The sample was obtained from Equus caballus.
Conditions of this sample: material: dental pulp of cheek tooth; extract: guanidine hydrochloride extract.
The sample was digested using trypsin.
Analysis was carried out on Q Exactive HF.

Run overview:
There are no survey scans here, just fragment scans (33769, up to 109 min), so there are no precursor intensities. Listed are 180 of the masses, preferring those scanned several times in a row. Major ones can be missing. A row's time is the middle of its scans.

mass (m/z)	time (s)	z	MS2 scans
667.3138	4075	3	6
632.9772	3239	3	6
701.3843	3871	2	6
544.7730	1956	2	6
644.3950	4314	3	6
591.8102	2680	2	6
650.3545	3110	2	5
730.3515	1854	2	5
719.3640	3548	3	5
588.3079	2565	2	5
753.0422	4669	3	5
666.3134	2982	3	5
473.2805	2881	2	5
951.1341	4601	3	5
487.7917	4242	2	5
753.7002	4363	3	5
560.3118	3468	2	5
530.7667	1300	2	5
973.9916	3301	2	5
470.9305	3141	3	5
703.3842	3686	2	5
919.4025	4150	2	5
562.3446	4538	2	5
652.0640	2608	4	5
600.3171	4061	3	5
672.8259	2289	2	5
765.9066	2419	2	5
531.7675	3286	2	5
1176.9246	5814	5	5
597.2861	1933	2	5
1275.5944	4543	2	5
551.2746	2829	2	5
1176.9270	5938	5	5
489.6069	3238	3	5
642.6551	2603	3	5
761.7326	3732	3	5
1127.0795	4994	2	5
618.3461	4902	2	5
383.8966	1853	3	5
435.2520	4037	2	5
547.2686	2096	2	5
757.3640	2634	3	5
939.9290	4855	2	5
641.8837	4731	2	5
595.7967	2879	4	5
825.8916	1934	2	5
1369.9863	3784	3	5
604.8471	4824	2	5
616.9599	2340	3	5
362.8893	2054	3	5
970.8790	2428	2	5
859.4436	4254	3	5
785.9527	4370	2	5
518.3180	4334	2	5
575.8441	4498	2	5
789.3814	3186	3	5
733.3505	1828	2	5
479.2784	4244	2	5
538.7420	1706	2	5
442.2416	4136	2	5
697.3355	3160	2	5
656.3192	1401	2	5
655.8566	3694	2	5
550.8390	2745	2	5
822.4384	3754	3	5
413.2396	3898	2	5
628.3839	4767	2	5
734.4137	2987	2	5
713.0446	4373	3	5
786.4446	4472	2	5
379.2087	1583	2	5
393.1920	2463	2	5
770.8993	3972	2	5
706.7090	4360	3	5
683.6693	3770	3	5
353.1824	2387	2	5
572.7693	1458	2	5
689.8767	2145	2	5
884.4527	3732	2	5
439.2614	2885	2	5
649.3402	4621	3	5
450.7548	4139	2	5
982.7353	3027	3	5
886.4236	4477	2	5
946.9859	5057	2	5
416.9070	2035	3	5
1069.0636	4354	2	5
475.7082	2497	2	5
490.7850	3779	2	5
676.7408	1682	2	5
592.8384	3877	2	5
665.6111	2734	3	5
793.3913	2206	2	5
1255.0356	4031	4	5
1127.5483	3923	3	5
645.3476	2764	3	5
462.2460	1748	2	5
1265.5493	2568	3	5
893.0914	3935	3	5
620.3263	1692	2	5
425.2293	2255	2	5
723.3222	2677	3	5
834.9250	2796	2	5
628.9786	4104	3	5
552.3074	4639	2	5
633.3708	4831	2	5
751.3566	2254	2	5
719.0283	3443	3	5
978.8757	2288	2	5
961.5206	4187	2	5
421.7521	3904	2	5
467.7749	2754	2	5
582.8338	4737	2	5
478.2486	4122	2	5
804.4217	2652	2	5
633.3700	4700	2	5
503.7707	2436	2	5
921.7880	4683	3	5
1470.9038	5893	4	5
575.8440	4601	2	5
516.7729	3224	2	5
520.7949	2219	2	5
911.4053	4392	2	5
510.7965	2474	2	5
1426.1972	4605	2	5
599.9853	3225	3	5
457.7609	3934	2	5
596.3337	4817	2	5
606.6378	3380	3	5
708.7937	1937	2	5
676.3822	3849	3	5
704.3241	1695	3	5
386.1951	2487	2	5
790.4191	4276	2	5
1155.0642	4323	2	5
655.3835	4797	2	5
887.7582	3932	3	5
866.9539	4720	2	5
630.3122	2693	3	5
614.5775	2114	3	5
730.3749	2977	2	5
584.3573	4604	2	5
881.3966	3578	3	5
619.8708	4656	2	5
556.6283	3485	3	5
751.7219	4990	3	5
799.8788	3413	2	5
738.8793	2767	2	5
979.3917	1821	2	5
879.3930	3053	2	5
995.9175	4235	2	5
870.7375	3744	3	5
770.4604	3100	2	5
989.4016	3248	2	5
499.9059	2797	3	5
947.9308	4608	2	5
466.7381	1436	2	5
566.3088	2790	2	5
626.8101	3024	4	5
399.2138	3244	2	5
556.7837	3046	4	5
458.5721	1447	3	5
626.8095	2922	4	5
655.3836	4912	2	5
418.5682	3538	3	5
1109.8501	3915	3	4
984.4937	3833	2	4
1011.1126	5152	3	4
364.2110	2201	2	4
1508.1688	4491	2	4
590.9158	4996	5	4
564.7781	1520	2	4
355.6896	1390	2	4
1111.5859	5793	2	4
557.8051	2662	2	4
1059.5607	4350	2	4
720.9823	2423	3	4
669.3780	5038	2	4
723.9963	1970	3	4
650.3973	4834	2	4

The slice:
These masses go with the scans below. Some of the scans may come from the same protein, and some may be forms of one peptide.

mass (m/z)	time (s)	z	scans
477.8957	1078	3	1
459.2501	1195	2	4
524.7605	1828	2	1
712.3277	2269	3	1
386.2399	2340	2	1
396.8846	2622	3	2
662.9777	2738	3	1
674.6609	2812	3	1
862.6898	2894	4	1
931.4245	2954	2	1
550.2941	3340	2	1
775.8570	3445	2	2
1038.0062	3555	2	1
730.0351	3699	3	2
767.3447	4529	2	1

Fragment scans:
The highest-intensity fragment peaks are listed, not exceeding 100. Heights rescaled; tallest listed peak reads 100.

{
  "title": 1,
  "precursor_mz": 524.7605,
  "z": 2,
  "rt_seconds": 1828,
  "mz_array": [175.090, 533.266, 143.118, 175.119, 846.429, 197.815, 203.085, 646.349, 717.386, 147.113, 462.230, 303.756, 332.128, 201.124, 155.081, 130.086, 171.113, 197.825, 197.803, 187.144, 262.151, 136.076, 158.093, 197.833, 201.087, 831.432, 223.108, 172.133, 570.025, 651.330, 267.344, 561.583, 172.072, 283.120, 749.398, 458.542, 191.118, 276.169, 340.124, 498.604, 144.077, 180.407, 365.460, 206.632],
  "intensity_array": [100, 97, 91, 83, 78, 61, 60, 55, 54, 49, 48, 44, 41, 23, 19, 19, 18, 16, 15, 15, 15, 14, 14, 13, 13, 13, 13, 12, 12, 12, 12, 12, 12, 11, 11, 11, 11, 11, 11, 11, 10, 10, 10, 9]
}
Peptide call: AMEALASAER, probability 99%
Protein: Ribosome-binding protein 1 (RRBP1, F7D6B3)
Explained peaks: 158.093 -> y1-NH3, 175.090 -> a2, 175.119 -> y1, 201.087 -> int(EA), 203.085 -> b2, 332.128 -> b3, 462.230 -> y4, 533.266 -> y5, 646.349 -> y6, 717.386 -> y7, 846.429 -> y8

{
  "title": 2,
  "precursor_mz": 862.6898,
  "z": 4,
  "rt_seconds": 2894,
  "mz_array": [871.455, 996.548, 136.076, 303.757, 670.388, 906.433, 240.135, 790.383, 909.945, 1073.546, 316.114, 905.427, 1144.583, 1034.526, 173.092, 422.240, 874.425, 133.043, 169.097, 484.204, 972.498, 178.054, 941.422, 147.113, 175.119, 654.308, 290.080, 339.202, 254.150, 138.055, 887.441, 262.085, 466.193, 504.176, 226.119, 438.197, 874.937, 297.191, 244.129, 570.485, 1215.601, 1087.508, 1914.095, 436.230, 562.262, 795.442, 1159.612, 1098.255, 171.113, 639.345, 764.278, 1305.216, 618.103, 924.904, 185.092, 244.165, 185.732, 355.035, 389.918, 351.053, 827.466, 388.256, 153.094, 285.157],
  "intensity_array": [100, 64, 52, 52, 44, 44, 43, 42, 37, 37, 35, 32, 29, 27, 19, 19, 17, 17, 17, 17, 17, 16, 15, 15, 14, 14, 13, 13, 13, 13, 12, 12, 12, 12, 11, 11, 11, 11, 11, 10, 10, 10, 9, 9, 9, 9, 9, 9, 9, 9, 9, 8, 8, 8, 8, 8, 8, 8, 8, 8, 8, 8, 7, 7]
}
Peptide call: AEDAPAKEEPKQADVPAAVTAAAAATTPAAEDVAAK selected as M+1, probability 90%
Protein: Neuromodulin (GAP43, A0A5F5PTB2)
Explained peaks: 147.113 -> y1, 173.092 -> a2, 226.119 -> int(TAA-H2O), 240.135 -> int(APA), 244.129 -> int(TAA), 285.157 -> int(AAAA), 297.191 -> int(PAK), 316.114 -> b3, 339.202 -> int(VPAA), 388.256 -> y4, 436.230 -> y9(2+), 466.193 -> b5-H2O, 484.204 -> b5, 639.345 -> int(PKQADV), 790.383 -> b15(2+), 871.455 -> y9, 874.425 -> b17(2+), 909.945 -> b18(2+), 941.422 -> b9, 972.498 -> y10, 1073.546 -> y11, 1144.583 -> y12

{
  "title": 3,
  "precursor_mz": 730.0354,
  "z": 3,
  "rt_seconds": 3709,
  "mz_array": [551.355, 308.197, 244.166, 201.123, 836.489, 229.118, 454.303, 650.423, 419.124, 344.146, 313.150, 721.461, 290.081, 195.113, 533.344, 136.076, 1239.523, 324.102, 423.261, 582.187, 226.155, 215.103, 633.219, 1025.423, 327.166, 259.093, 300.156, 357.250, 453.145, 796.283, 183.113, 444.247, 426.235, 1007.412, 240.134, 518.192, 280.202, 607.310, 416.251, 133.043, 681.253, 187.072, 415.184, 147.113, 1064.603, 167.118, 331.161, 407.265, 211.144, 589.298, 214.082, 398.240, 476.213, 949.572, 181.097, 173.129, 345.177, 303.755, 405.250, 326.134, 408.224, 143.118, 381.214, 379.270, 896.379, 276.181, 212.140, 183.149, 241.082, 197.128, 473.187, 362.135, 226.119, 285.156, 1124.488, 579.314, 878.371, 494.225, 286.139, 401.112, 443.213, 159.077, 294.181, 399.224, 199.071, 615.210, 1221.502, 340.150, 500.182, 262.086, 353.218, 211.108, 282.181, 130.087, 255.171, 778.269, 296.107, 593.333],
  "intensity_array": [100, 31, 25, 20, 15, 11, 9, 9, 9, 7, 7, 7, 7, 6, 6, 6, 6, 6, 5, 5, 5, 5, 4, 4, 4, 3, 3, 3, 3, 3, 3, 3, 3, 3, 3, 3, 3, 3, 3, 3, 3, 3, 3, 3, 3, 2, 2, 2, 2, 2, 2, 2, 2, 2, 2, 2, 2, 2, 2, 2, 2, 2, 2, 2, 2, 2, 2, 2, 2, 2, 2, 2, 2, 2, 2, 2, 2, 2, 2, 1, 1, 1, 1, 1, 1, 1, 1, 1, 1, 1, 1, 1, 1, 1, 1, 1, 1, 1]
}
Peptide call: LSGSVYC(cam)EEVDIDAVPPLPK, probability 99%
Protein: Mimecan (OGN, F6PVJ6)
Explained peaks: 130.087 -> y1-NH3, 133.043 -> Imm-C(cam), 136.076 -> Imm-Y, 147.113 -> y1, 159.077 -> int(DA-CO), 167.118 -> int(PP-CO), 173.129 -> a2, 183.113 -> b2-H2O, 183.149 -> int(PL-CO), 187.072 -> int(DA), 195.113 -> int(PP), 197.128 -> int(VP), 201.123 -> b2, 211.108 -> int(EV-H2O), 211.144 -> int(PL), 215.103 -> int(VD), 226.155 -> y2-H2O, 229.118 -> int(EV), 240.134 -> b3-H2O, 241.082 -> int(EE-H2O), 244.166 -> y2, 259.093 -> int(EE), 262.086 -> int(C(cam)E-CO), 276.181 -> y5(2+), 286.139 -> int(DAV), 290.081 -> int(C(cam)E), 294.181 -> int(VPP), 296.107 -> int(YC(cam)-CO), 300.156 -> int(IDA), 308.197 -> int(PPL), 324.102 -> int(YC(cam)), 326.134 -> int(EVD-H2O), 327.166 -> b4-H2O, 331.161 -> int(SGSV), 344.146 -> int(EVD), 345.177 -> b4, 357.250 -> y3, 399.224 -> int(IDAV), 401.112 -> int(C(cam)EE-H2O), 405.250 -> int(PPLP), 407.265 -> int(VPPL), 415.184 -> int(DIDA), 416.251 -> a5, 419.124 -> int(C(cam)EE), 426.235 -> b5-H2O, 443.213 -> int(VDID), 444.247 -> b5, 453.145 -> int(YC(cam)E), 454.303 -> y4, 473.187 -> int(EEVD), 518.192 -> int(C(cam)EEV), 551.355 -> y5, 579.314 -> a6, 582.187 -> int(YC(cam)EE), 589.298 -> b6-H2O, 607.310 -> b6, 650.423 -> y6, 721.461 -> y7, 836.489 -> y8, 878.371 -> b8-H2O, 896.379 -> b8, 949.572 -> y9, 1007.412 -> b9-H2O, 1025.423 -> b9, 1064.603 -> y10, 1124.488 -> b10, 1221.502 -> b11-H2O, 1239.523 -> b11

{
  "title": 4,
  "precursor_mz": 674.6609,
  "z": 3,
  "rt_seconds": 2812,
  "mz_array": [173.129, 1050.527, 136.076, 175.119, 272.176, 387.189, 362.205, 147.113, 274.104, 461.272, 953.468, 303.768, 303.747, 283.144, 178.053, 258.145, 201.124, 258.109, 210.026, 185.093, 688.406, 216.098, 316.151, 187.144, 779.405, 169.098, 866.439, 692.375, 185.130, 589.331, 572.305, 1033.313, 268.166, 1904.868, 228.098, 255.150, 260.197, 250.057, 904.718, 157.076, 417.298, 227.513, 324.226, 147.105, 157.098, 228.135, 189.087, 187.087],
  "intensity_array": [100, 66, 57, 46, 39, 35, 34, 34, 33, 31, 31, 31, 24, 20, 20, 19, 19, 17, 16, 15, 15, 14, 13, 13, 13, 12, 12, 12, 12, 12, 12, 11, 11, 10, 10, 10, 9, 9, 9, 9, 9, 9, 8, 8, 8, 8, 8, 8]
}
Peptide call: ISDAIMNMQENSVQVSQK, probability 90%
Protein: Glypican 4 (GPC4, A0A3Q2GS47)
Explained peaks: 147.113 -> y1, 173.129 -> a2, 201.124 -> b2, 258.145 -> y2-NH3, 274.104 -> int(SDA), 316.151 -> b3, 362.205 -> y3, 387.189 -> b4, 461.272 -> y4, 572.305 -> y5-NH3, 589.331 -> y5, 688.406 -> y6

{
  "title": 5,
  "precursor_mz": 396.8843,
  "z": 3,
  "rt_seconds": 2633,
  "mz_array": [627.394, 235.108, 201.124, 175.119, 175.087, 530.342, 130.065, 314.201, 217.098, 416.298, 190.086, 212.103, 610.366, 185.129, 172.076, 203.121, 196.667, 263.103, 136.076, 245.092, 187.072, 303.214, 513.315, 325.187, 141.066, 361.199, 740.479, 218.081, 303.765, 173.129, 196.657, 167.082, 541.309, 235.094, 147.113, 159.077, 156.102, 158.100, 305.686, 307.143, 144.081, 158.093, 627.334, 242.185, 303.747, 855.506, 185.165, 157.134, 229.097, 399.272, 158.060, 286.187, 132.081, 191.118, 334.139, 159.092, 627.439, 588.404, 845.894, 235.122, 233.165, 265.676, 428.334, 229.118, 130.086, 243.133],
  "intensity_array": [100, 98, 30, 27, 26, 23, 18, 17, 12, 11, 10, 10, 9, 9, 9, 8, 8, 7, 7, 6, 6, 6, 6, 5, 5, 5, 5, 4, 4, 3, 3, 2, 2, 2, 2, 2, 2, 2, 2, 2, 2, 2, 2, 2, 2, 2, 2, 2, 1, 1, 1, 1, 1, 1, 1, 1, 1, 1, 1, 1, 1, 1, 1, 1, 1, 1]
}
Peptide call: DFADIPNLKR, probability 99%
Protein: Mimecan (OGN, F6PVJ6)
Explained peaks: 158.093 -> y1-NH3, 159.077 -> int(AD-CO), 175.119 -> y1, 187.072 -> int(AD), 201.124 -> int(DI-CO), 212.103 -> int(PN), 229.118 -> int(DI), 235.108 -> a2, 242.185 -> int(LK), 245.092 -> b2-H2O, 263.103 -> b2, 265.676 -> y4(2+), 286.187 -> y2-NH3, 303.214 -> y2, 305.686 -> y5-NH3(2+), 314.201 -> y5(2+), 325.187 -> int(IPN), 334.139 -> b3, 399.272 -> y3-NH3, 416.298 -> y3, 513.315 -> y4-NH3, 530.342 -> y4, 610.366 -> y5-NH3, 627.394 -> y5, 740.479 -> y6, 855.506 -> y7

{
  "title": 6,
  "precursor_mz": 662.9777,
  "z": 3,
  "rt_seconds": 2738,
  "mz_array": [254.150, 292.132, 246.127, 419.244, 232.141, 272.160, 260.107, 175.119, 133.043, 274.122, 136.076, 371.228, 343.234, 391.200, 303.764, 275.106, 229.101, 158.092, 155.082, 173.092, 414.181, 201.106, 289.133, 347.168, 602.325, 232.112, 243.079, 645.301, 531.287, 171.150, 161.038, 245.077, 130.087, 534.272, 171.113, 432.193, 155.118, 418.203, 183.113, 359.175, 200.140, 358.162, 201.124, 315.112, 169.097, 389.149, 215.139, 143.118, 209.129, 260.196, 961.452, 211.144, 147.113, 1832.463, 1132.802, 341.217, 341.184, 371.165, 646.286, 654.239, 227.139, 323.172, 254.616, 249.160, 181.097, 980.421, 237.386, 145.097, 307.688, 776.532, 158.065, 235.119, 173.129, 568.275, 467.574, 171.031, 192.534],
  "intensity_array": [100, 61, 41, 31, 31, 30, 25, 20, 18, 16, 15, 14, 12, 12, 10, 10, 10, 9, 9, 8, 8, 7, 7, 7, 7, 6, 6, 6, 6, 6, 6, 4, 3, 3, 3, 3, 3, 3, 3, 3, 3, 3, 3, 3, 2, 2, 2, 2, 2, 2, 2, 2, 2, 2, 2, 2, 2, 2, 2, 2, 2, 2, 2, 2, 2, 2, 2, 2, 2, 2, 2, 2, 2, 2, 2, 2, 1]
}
Peptide call: C(cam)IDVRPGYC(cam)YTALAN(deam)GR, probability 99%
Protein: Fibrillin-1 (FBN1, F7CKI7)
Explained peaks: 133.043 -> a1, 136.076 -> Imm-Y, 158.092 -> y1-NH3, 175.119 -> y1, 232.141 -> y2, 246.127 -> a2, 274.122 -> b2, 347.168 -> y3, 389.149 -> b3, 418.203 -> y4, 531.287 -> y5, 602.325 -> y6, 961.452 -> b8

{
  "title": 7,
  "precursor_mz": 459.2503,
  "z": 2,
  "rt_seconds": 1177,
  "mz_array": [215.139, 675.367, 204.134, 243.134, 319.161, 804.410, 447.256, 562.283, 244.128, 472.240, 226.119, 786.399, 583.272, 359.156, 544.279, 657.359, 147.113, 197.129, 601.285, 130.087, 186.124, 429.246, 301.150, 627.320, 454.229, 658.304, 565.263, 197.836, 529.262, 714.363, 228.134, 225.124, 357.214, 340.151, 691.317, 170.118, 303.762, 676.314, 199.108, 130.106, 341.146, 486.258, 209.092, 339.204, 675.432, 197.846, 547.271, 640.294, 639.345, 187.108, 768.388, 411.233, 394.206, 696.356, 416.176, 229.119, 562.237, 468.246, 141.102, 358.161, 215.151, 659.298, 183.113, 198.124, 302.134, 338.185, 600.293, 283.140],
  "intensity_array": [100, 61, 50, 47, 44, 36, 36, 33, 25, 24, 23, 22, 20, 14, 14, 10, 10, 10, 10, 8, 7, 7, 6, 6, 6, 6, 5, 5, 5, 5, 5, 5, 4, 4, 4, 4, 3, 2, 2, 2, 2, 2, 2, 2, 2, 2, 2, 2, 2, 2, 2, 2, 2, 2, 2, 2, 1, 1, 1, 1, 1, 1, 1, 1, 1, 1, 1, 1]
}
Peptide call: LEDKDGLK, probability 99%
Protein: Zinc finger transcription factor Trps1 (TRPS1, A0A9L0T259)
Explained peaks: 130.087 -> y1-NH3, 147.113 -> y1, 215.139 -> a2, 225.124 -> b2-H2O, 243.134 -> b2, 244.128 -> int(DK), 301.150 -> int(KDG), 338.185 -> y6(2+), 340.151 -> b3-H2O, 358.161 -> b3, 359.156 -> int(DKD), 416.176 -> int(DKDG), 468.246 -> b4-H2O, 486.258 -> b4, 583.272 -> b5-H2O, 601.285 -> b5, 640.294 -> b6-H2O, 657.359 -> y6-H2O, 658.304 -> b6, 675.367 -> y6, 786.399 -> y7-H2O, 804.410 -> y7

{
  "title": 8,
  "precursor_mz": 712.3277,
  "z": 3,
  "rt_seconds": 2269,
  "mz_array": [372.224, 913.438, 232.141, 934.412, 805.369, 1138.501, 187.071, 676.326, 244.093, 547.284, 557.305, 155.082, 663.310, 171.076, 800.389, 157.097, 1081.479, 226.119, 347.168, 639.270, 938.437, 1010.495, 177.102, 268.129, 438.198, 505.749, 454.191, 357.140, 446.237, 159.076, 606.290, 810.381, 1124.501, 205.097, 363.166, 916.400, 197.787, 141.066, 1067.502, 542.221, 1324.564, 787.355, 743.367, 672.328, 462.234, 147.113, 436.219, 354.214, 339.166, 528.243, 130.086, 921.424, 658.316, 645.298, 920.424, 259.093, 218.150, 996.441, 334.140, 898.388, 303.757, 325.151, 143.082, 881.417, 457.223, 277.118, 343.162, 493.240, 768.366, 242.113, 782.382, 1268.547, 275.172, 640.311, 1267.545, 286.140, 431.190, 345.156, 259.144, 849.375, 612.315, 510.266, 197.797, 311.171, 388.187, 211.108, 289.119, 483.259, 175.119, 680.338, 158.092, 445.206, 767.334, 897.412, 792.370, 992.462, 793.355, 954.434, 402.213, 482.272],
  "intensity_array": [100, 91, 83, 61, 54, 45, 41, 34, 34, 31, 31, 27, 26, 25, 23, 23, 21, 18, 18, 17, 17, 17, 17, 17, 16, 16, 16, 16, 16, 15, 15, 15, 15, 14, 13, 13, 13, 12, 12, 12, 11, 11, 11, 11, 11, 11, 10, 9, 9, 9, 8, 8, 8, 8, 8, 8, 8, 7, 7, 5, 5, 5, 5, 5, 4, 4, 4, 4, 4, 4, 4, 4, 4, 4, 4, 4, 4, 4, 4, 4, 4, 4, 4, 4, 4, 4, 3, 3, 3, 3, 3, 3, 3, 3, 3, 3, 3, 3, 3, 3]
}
Peptide call: GRC(cam)REQIC(cam)MEAPPSSEAR selected as M+1, probability 30%
Protein: Ig-like domain-containing protein (F6Z4A7), if the peptide is right
Explained peaks: 158.092 -> y1-NH3, 175.119 -> y1, 445.206 -> y4-NH3, 462.234 -> y4, 743.367 -> y7, 787.355 -> b6, 793.355 -> b13(2+)

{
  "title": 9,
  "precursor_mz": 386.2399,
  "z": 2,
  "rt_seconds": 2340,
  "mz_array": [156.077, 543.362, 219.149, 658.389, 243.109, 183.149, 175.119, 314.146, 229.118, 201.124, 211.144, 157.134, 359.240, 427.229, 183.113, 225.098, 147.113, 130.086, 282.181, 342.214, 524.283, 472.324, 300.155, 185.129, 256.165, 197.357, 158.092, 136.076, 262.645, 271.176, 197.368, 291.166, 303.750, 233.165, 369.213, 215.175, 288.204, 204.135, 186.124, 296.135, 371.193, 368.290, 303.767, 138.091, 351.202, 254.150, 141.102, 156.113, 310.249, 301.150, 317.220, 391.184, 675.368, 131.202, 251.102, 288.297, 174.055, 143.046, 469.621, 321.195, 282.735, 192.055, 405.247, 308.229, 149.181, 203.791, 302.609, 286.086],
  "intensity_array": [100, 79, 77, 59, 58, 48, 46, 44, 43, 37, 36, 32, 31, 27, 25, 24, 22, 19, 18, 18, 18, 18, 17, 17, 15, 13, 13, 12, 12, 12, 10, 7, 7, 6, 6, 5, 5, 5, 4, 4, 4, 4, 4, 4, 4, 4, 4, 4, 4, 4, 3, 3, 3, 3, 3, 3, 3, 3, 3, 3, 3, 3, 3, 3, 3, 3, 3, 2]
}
Peptide call: LDALAIR, probability 85%; or DLALAIR, probability 10%
More than one peptide fits the precursor and some of the fragments.
Protein: PrdX deacylase domain-containing protein 1 (LOC100052533, F6VJ01)
Explained peaks (best match): 158.092 -> y1-NH3, 175.119 -> y1, 201.124 -> a2, 229.118 -> b2, 256.165 -> int(ALA), 271.176 -> y2-NH3, 288.204 -> y2, 300.155 -> b3, 342.214 -> y3-NH3, 359.240 -> y3, 371.193 -> int(DALA), 472.324 -> y4, 543.362 -> y5, 658.389 -> y6

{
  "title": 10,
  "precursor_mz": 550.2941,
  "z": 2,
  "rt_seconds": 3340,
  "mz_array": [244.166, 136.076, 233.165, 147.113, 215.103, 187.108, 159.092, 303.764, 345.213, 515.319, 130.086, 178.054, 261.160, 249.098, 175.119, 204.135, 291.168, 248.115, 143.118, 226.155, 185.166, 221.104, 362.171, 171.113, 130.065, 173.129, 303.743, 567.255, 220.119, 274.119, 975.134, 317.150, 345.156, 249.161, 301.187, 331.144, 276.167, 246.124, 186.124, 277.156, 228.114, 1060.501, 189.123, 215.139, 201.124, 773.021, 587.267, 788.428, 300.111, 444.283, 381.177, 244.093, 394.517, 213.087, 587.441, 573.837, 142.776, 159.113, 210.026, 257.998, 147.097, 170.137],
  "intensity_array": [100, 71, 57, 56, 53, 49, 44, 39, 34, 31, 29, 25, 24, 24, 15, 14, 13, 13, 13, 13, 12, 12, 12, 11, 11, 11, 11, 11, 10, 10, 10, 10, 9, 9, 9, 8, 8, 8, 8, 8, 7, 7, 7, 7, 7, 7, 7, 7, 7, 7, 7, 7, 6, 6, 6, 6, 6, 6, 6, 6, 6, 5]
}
Peptide call: (pyro)-QTVSWAVTPK, probability 99%
Protein: Alpha-2-macroglobulin (A2M, F6RI47)
Explained peaks: 130.086 -> y1-NH3, 147.113 -> y1, 159.092 -> Imm-W, 213.087 -> b2, 226.155 -> y2-H2O, 244.166 -> y2, 249.161 -> y5-H2O(2+), 345.156 -> int(SWA), 345.213 -> y3, 381.177 -> b4-H2O, 444.283 -> y4, 515.319 -> y5, 567.255 -> b5-H2O, 788.428 -> y7

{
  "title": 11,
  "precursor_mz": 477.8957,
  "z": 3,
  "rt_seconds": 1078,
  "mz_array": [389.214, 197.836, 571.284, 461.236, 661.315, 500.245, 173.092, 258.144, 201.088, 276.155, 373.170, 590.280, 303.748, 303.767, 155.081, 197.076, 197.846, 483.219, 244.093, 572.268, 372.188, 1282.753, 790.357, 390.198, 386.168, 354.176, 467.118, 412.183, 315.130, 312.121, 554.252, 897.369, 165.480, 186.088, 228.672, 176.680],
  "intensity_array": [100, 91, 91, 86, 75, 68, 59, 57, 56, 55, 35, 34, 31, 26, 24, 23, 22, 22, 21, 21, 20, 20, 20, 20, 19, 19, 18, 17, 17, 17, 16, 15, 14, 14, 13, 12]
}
Peptide call: KGDAQAAEAEANEK, probability 99%
Protein: Neuromodulin (GAP43, A0A5F5PTB2)
Explained peaks: 173.092 -> int(AE-CO), 186.088 -> int(AN), 201.088 -> int(AE), 244.093 -> int(NE), 258.144 -> y2-H2O, 276.155 -> y2, 315.130 -> int(DAQ), 354.176 -> b4-H2O, 372.188 -> b4, 373.170 -> y3-NH3, 386.168 -> int(DAQA), 390.198 -> y3, 461.236 -> y4, 483.219 -> b5-NH3, 500.245 -> b5, 554.252 -> b6-NH3, 571.284 -> b6, 572.268 -> y5-H2O, 590.280 -> y5, 661.315 -> y6, 790.357 -> y7

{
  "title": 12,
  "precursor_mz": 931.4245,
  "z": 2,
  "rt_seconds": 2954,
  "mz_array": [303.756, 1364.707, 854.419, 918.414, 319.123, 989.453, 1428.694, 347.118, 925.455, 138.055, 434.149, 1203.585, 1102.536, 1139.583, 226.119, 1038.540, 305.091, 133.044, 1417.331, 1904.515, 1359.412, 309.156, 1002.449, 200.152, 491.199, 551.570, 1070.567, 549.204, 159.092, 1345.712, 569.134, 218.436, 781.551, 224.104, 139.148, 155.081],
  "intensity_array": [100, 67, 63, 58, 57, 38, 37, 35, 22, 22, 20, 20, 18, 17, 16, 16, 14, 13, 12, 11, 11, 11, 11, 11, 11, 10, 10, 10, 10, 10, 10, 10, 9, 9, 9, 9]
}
Peptide call: C(cam)WSPGATIAPEM(ox)C(cam)PIR, probability 90%
Protein: Fibrillin-1 (FBN1, F7CKI7)
Explained peaks: 133.044 -> a1, 159.092 -> Imm-W, 226.119 -> int(PGA), 319.123 -> a2, 347.118 -> b2, 434.149 -> b3, 854.419 -> y7-CH4SO, 918.414 -> y7, 925.455 -> y8-CH4SO, 989.453 -> y8, 1038.540 -> y9-CH4SO, 1102.536 -> y9, 1139.583 -> y10-CH4SO, 1203.585 -> y10, 1428.694 -> y13

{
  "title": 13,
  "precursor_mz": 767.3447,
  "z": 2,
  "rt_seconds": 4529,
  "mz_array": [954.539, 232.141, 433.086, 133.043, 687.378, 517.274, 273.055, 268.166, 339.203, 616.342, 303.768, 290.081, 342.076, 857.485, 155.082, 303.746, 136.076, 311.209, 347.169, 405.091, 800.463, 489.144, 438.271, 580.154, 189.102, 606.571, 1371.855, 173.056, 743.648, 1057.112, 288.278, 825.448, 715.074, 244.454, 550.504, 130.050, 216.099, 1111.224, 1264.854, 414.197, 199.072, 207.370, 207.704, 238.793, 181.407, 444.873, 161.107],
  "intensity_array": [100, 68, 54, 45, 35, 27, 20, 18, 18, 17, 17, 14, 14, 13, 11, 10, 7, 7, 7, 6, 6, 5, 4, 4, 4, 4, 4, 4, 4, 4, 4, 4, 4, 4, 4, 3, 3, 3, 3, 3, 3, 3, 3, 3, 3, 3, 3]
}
Peptide call: C(pyrocam)EC(cam)FPGLAVGLDGR, probability 75%
Protein: Fibrillin-1 (FBN1, F7CKI7), if the peptide is right
Explained peaks: 133.043 -> Imm-C(cam), 155.082 -> int(PG), 173.056 -> int(DG), 232.141 -> y2, 268.166 -> int(PGL), 273.055 -> b2, 290.081 -> int(EC(cam)), 339.203 -> int(PGLA), 347.169 -> y3, 405.091 -> a3, 433.086 -> b3, 438.271 -> int(PGLAV), 517.274 -> y5, 580.154 -> b4, 616.342 -> y6, 687.378 -> y7, 800.463 -> y8, 857.485 -> y9, 954.539 -> y10

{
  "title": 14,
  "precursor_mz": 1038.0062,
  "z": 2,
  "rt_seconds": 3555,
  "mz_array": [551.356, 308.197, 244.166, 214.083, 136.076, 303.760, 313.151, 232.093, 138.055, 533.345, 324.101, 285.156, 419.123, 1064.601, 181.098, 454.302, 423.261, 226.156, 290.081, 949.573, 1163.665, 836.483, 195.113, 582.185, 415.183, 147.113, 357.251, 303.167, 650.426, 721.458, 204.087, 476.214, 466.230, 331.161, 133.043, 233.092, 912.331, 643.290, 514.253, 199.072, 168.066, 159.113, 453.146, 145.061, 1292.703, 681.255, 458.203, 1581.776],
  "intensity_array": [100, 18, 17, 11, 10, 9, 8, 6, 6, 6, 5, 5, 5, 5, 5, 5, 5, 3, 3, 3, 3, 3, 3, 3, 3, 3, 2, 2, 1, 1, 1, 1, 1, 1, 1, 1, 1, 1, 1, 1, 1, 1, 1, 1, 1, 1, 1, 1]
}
Compared with scan 3, the neutral mass is about 113.09 Da lighter. Recurring here: scan 3's y3, y4, y5, y6, y7, y8, y9 and y10. Shifted by that mass: that scan's b4 to 232.093 (b3 here), b5 to 331.161 (b4 here), b9 to 912.331 (b8 here).
Peptide call: SGSVYC(cam)EEVDIDAVPPLPK, probability 99%
Protein: Mimecan (OGN, F6PVJ6)
Explained peaks: 133.043 -> Imm-C(cam), 136.076 -> Imm-Y, 145.061 -> b2, 147.113 -> y1, 195.113 -> int(PP), 214.083 -> b3-H2O, 226.156 -> y2-H2O, 232.093 -> b3, 244.166 -> y2, 290.081 -> int(C(cam)E), 303.167 -> a4, 308.197 -> int(PPL), 313.151 -> b4-H2O, 324.101 -> int(YC(cam)), 331.161 -> b4, 357.251 -> y3, 415.183 -> int(DIDA), 419.123 -> int(C(cam)EE), 453.146 -> int(YC(cam)E), 454.302 -> y4, 476.214 -> b5-H2O, 551.356 -> y5, 582.185 -> int(YC(cam)EE), 650.426 -> y6, 721.458 -> y7, 836.483 -> y8, 912.331 -> b8, 949.573 -> y9, 1064.601 -> y10, 1163.665 -> y11, 1292.703 -> y12, 1581.776 -> y14

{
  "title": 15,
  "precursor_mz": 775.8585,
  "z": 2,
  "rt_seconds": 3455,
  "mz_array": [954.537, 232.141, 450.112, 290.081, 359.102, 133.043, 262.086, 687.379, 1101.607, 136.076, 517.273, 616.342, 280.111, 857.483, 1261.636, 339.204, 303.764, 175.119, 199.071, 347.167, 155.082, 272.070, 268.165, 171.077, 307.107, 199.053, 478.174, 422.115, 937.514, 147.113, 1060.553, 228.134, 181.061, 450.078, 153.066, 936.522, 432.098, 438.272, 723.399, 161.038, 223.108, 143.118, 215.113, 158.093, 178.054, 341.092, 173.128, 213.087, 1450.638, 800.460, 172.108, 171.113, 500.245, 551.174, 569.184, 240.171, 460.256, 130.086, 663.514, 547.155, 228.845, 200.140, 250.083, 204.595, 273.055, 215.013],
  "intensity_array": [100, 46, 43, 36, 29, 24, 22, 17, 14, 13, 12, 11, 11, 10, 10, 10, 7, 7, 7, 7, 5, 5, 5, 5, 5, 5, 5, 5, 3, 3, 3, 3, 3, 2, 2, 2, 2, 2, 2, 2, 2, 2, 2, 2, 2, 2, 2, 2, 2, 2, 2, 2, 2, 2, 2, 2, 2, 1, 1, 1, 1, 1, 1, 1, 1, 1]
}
Peptide call: C(cam)EC(cam)FPGLAVGLDGR, probability 99%
Protein: Fibrillin-1 (FBN1, F7CKI7)
Explained peaks: 133.043 -> a1, 143.118 -> int(GL-CO), 155.082 -> int(PG), 158.093 -> y1-NH3, 171.113 -> int(GL), 175.119 -> y1, 215.113 -> y2-NH3, 228.134 -> int(AVG), 232.141 -> y2, 262.086 -> a2, 268.165 -> int(PGL), 272.070 -> b2-H2O, 290.081 -> b2, 339.204 -> int(PGLA), 347.167 -> y3, 422.115 -> a3, 432.098 -> b3-H2O, 438.272 -> int(PGLAV), 450.112 -> b3, 460.256 -> y4, 500.245 -> y5-NH3, 517.273 -> y5, 616.342 -> y6, 687.379 -> y7, 800.460 -> y8, 857.483 -> y9, 936.522 -> y10-H2O, 937.514 -> y10-NH3, 954.537 -> y10, 1101.607 -> y11, 1261.636 -> y12

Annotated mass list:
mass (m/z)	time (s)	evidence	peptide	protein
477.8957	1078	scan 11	KGDAQAAEAEANEK	GAP43
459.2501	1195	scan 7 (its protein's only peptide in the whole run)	LEDKDGLK	TRPS1 (rests on one peptide)
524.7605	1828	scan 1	AMEALASAER	RRBP1
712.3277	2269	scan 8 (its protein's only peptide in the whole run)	GRC(cam)REQIC(cam)MEAPPSSEAR selected as M+1 (only a guess)	Ig-like domain-containing protein (F6Z4A7), if the peptide is right (rests on one peptide)
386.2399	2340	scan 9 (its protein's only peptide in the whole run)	LDALAIR	PrdX deacylase domain-containing protein 1 (F6VJ01) (rests on one peptide)
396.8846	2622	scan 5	DFADIPNLKR	OGN
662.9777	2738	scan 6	C(cam)IDVRPGYC(cam)YTALAN(deam)GR	FBN1
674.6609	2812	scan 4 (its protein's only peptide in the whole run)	ISDAIMNMQENSVQVSQK	GPC4 (rests on one peptide)
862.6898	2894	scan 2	AEDAPAKEEPKQADVPAAVTAAAAATTPAAEDVAAK selected as M+1	GAP43
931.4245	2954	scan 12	C(cam)WSPGATIAPEM(ox)C(cam)PIR	FBN1
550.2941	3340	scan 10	(pyro)-QTVSWAVTPK	A2M
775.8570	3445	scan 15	C(cam)EC(cam)FPGLAVGLDGR	FBN1
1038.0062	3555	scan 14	SGSVYC(cam)EEVDIDAVPPLPK	OGN
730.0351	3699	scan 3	LSGSVYC(cam)EEVDIDAVPPLPK	OGN
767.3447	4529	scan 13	C(pyrocam)EC(cam)FPGLAVGLDGR (uncertain)	FBN1, if the peptide is right

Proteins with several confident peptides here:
- Scans 2 and 11: 2 peptides of Neuromodulin (GAP43, A0A5F5PTB2). These scans cover residues 77-90 and 181-216 of its 263 residues.
- Scans 3, 5 and 14: 3 peptides of Mimecan (OGN, F6PVJ6). These scans cover residues 118-137 and 156-165 of its 316 residues.
- Scans 6, 12 and 15: 3 peptides of Fibrillin-1 (FBN1, F7CKI7). These scans cover residues 328-344, 365-380 and 637-650 of its 2874 residues. Scan 13 may belong here too.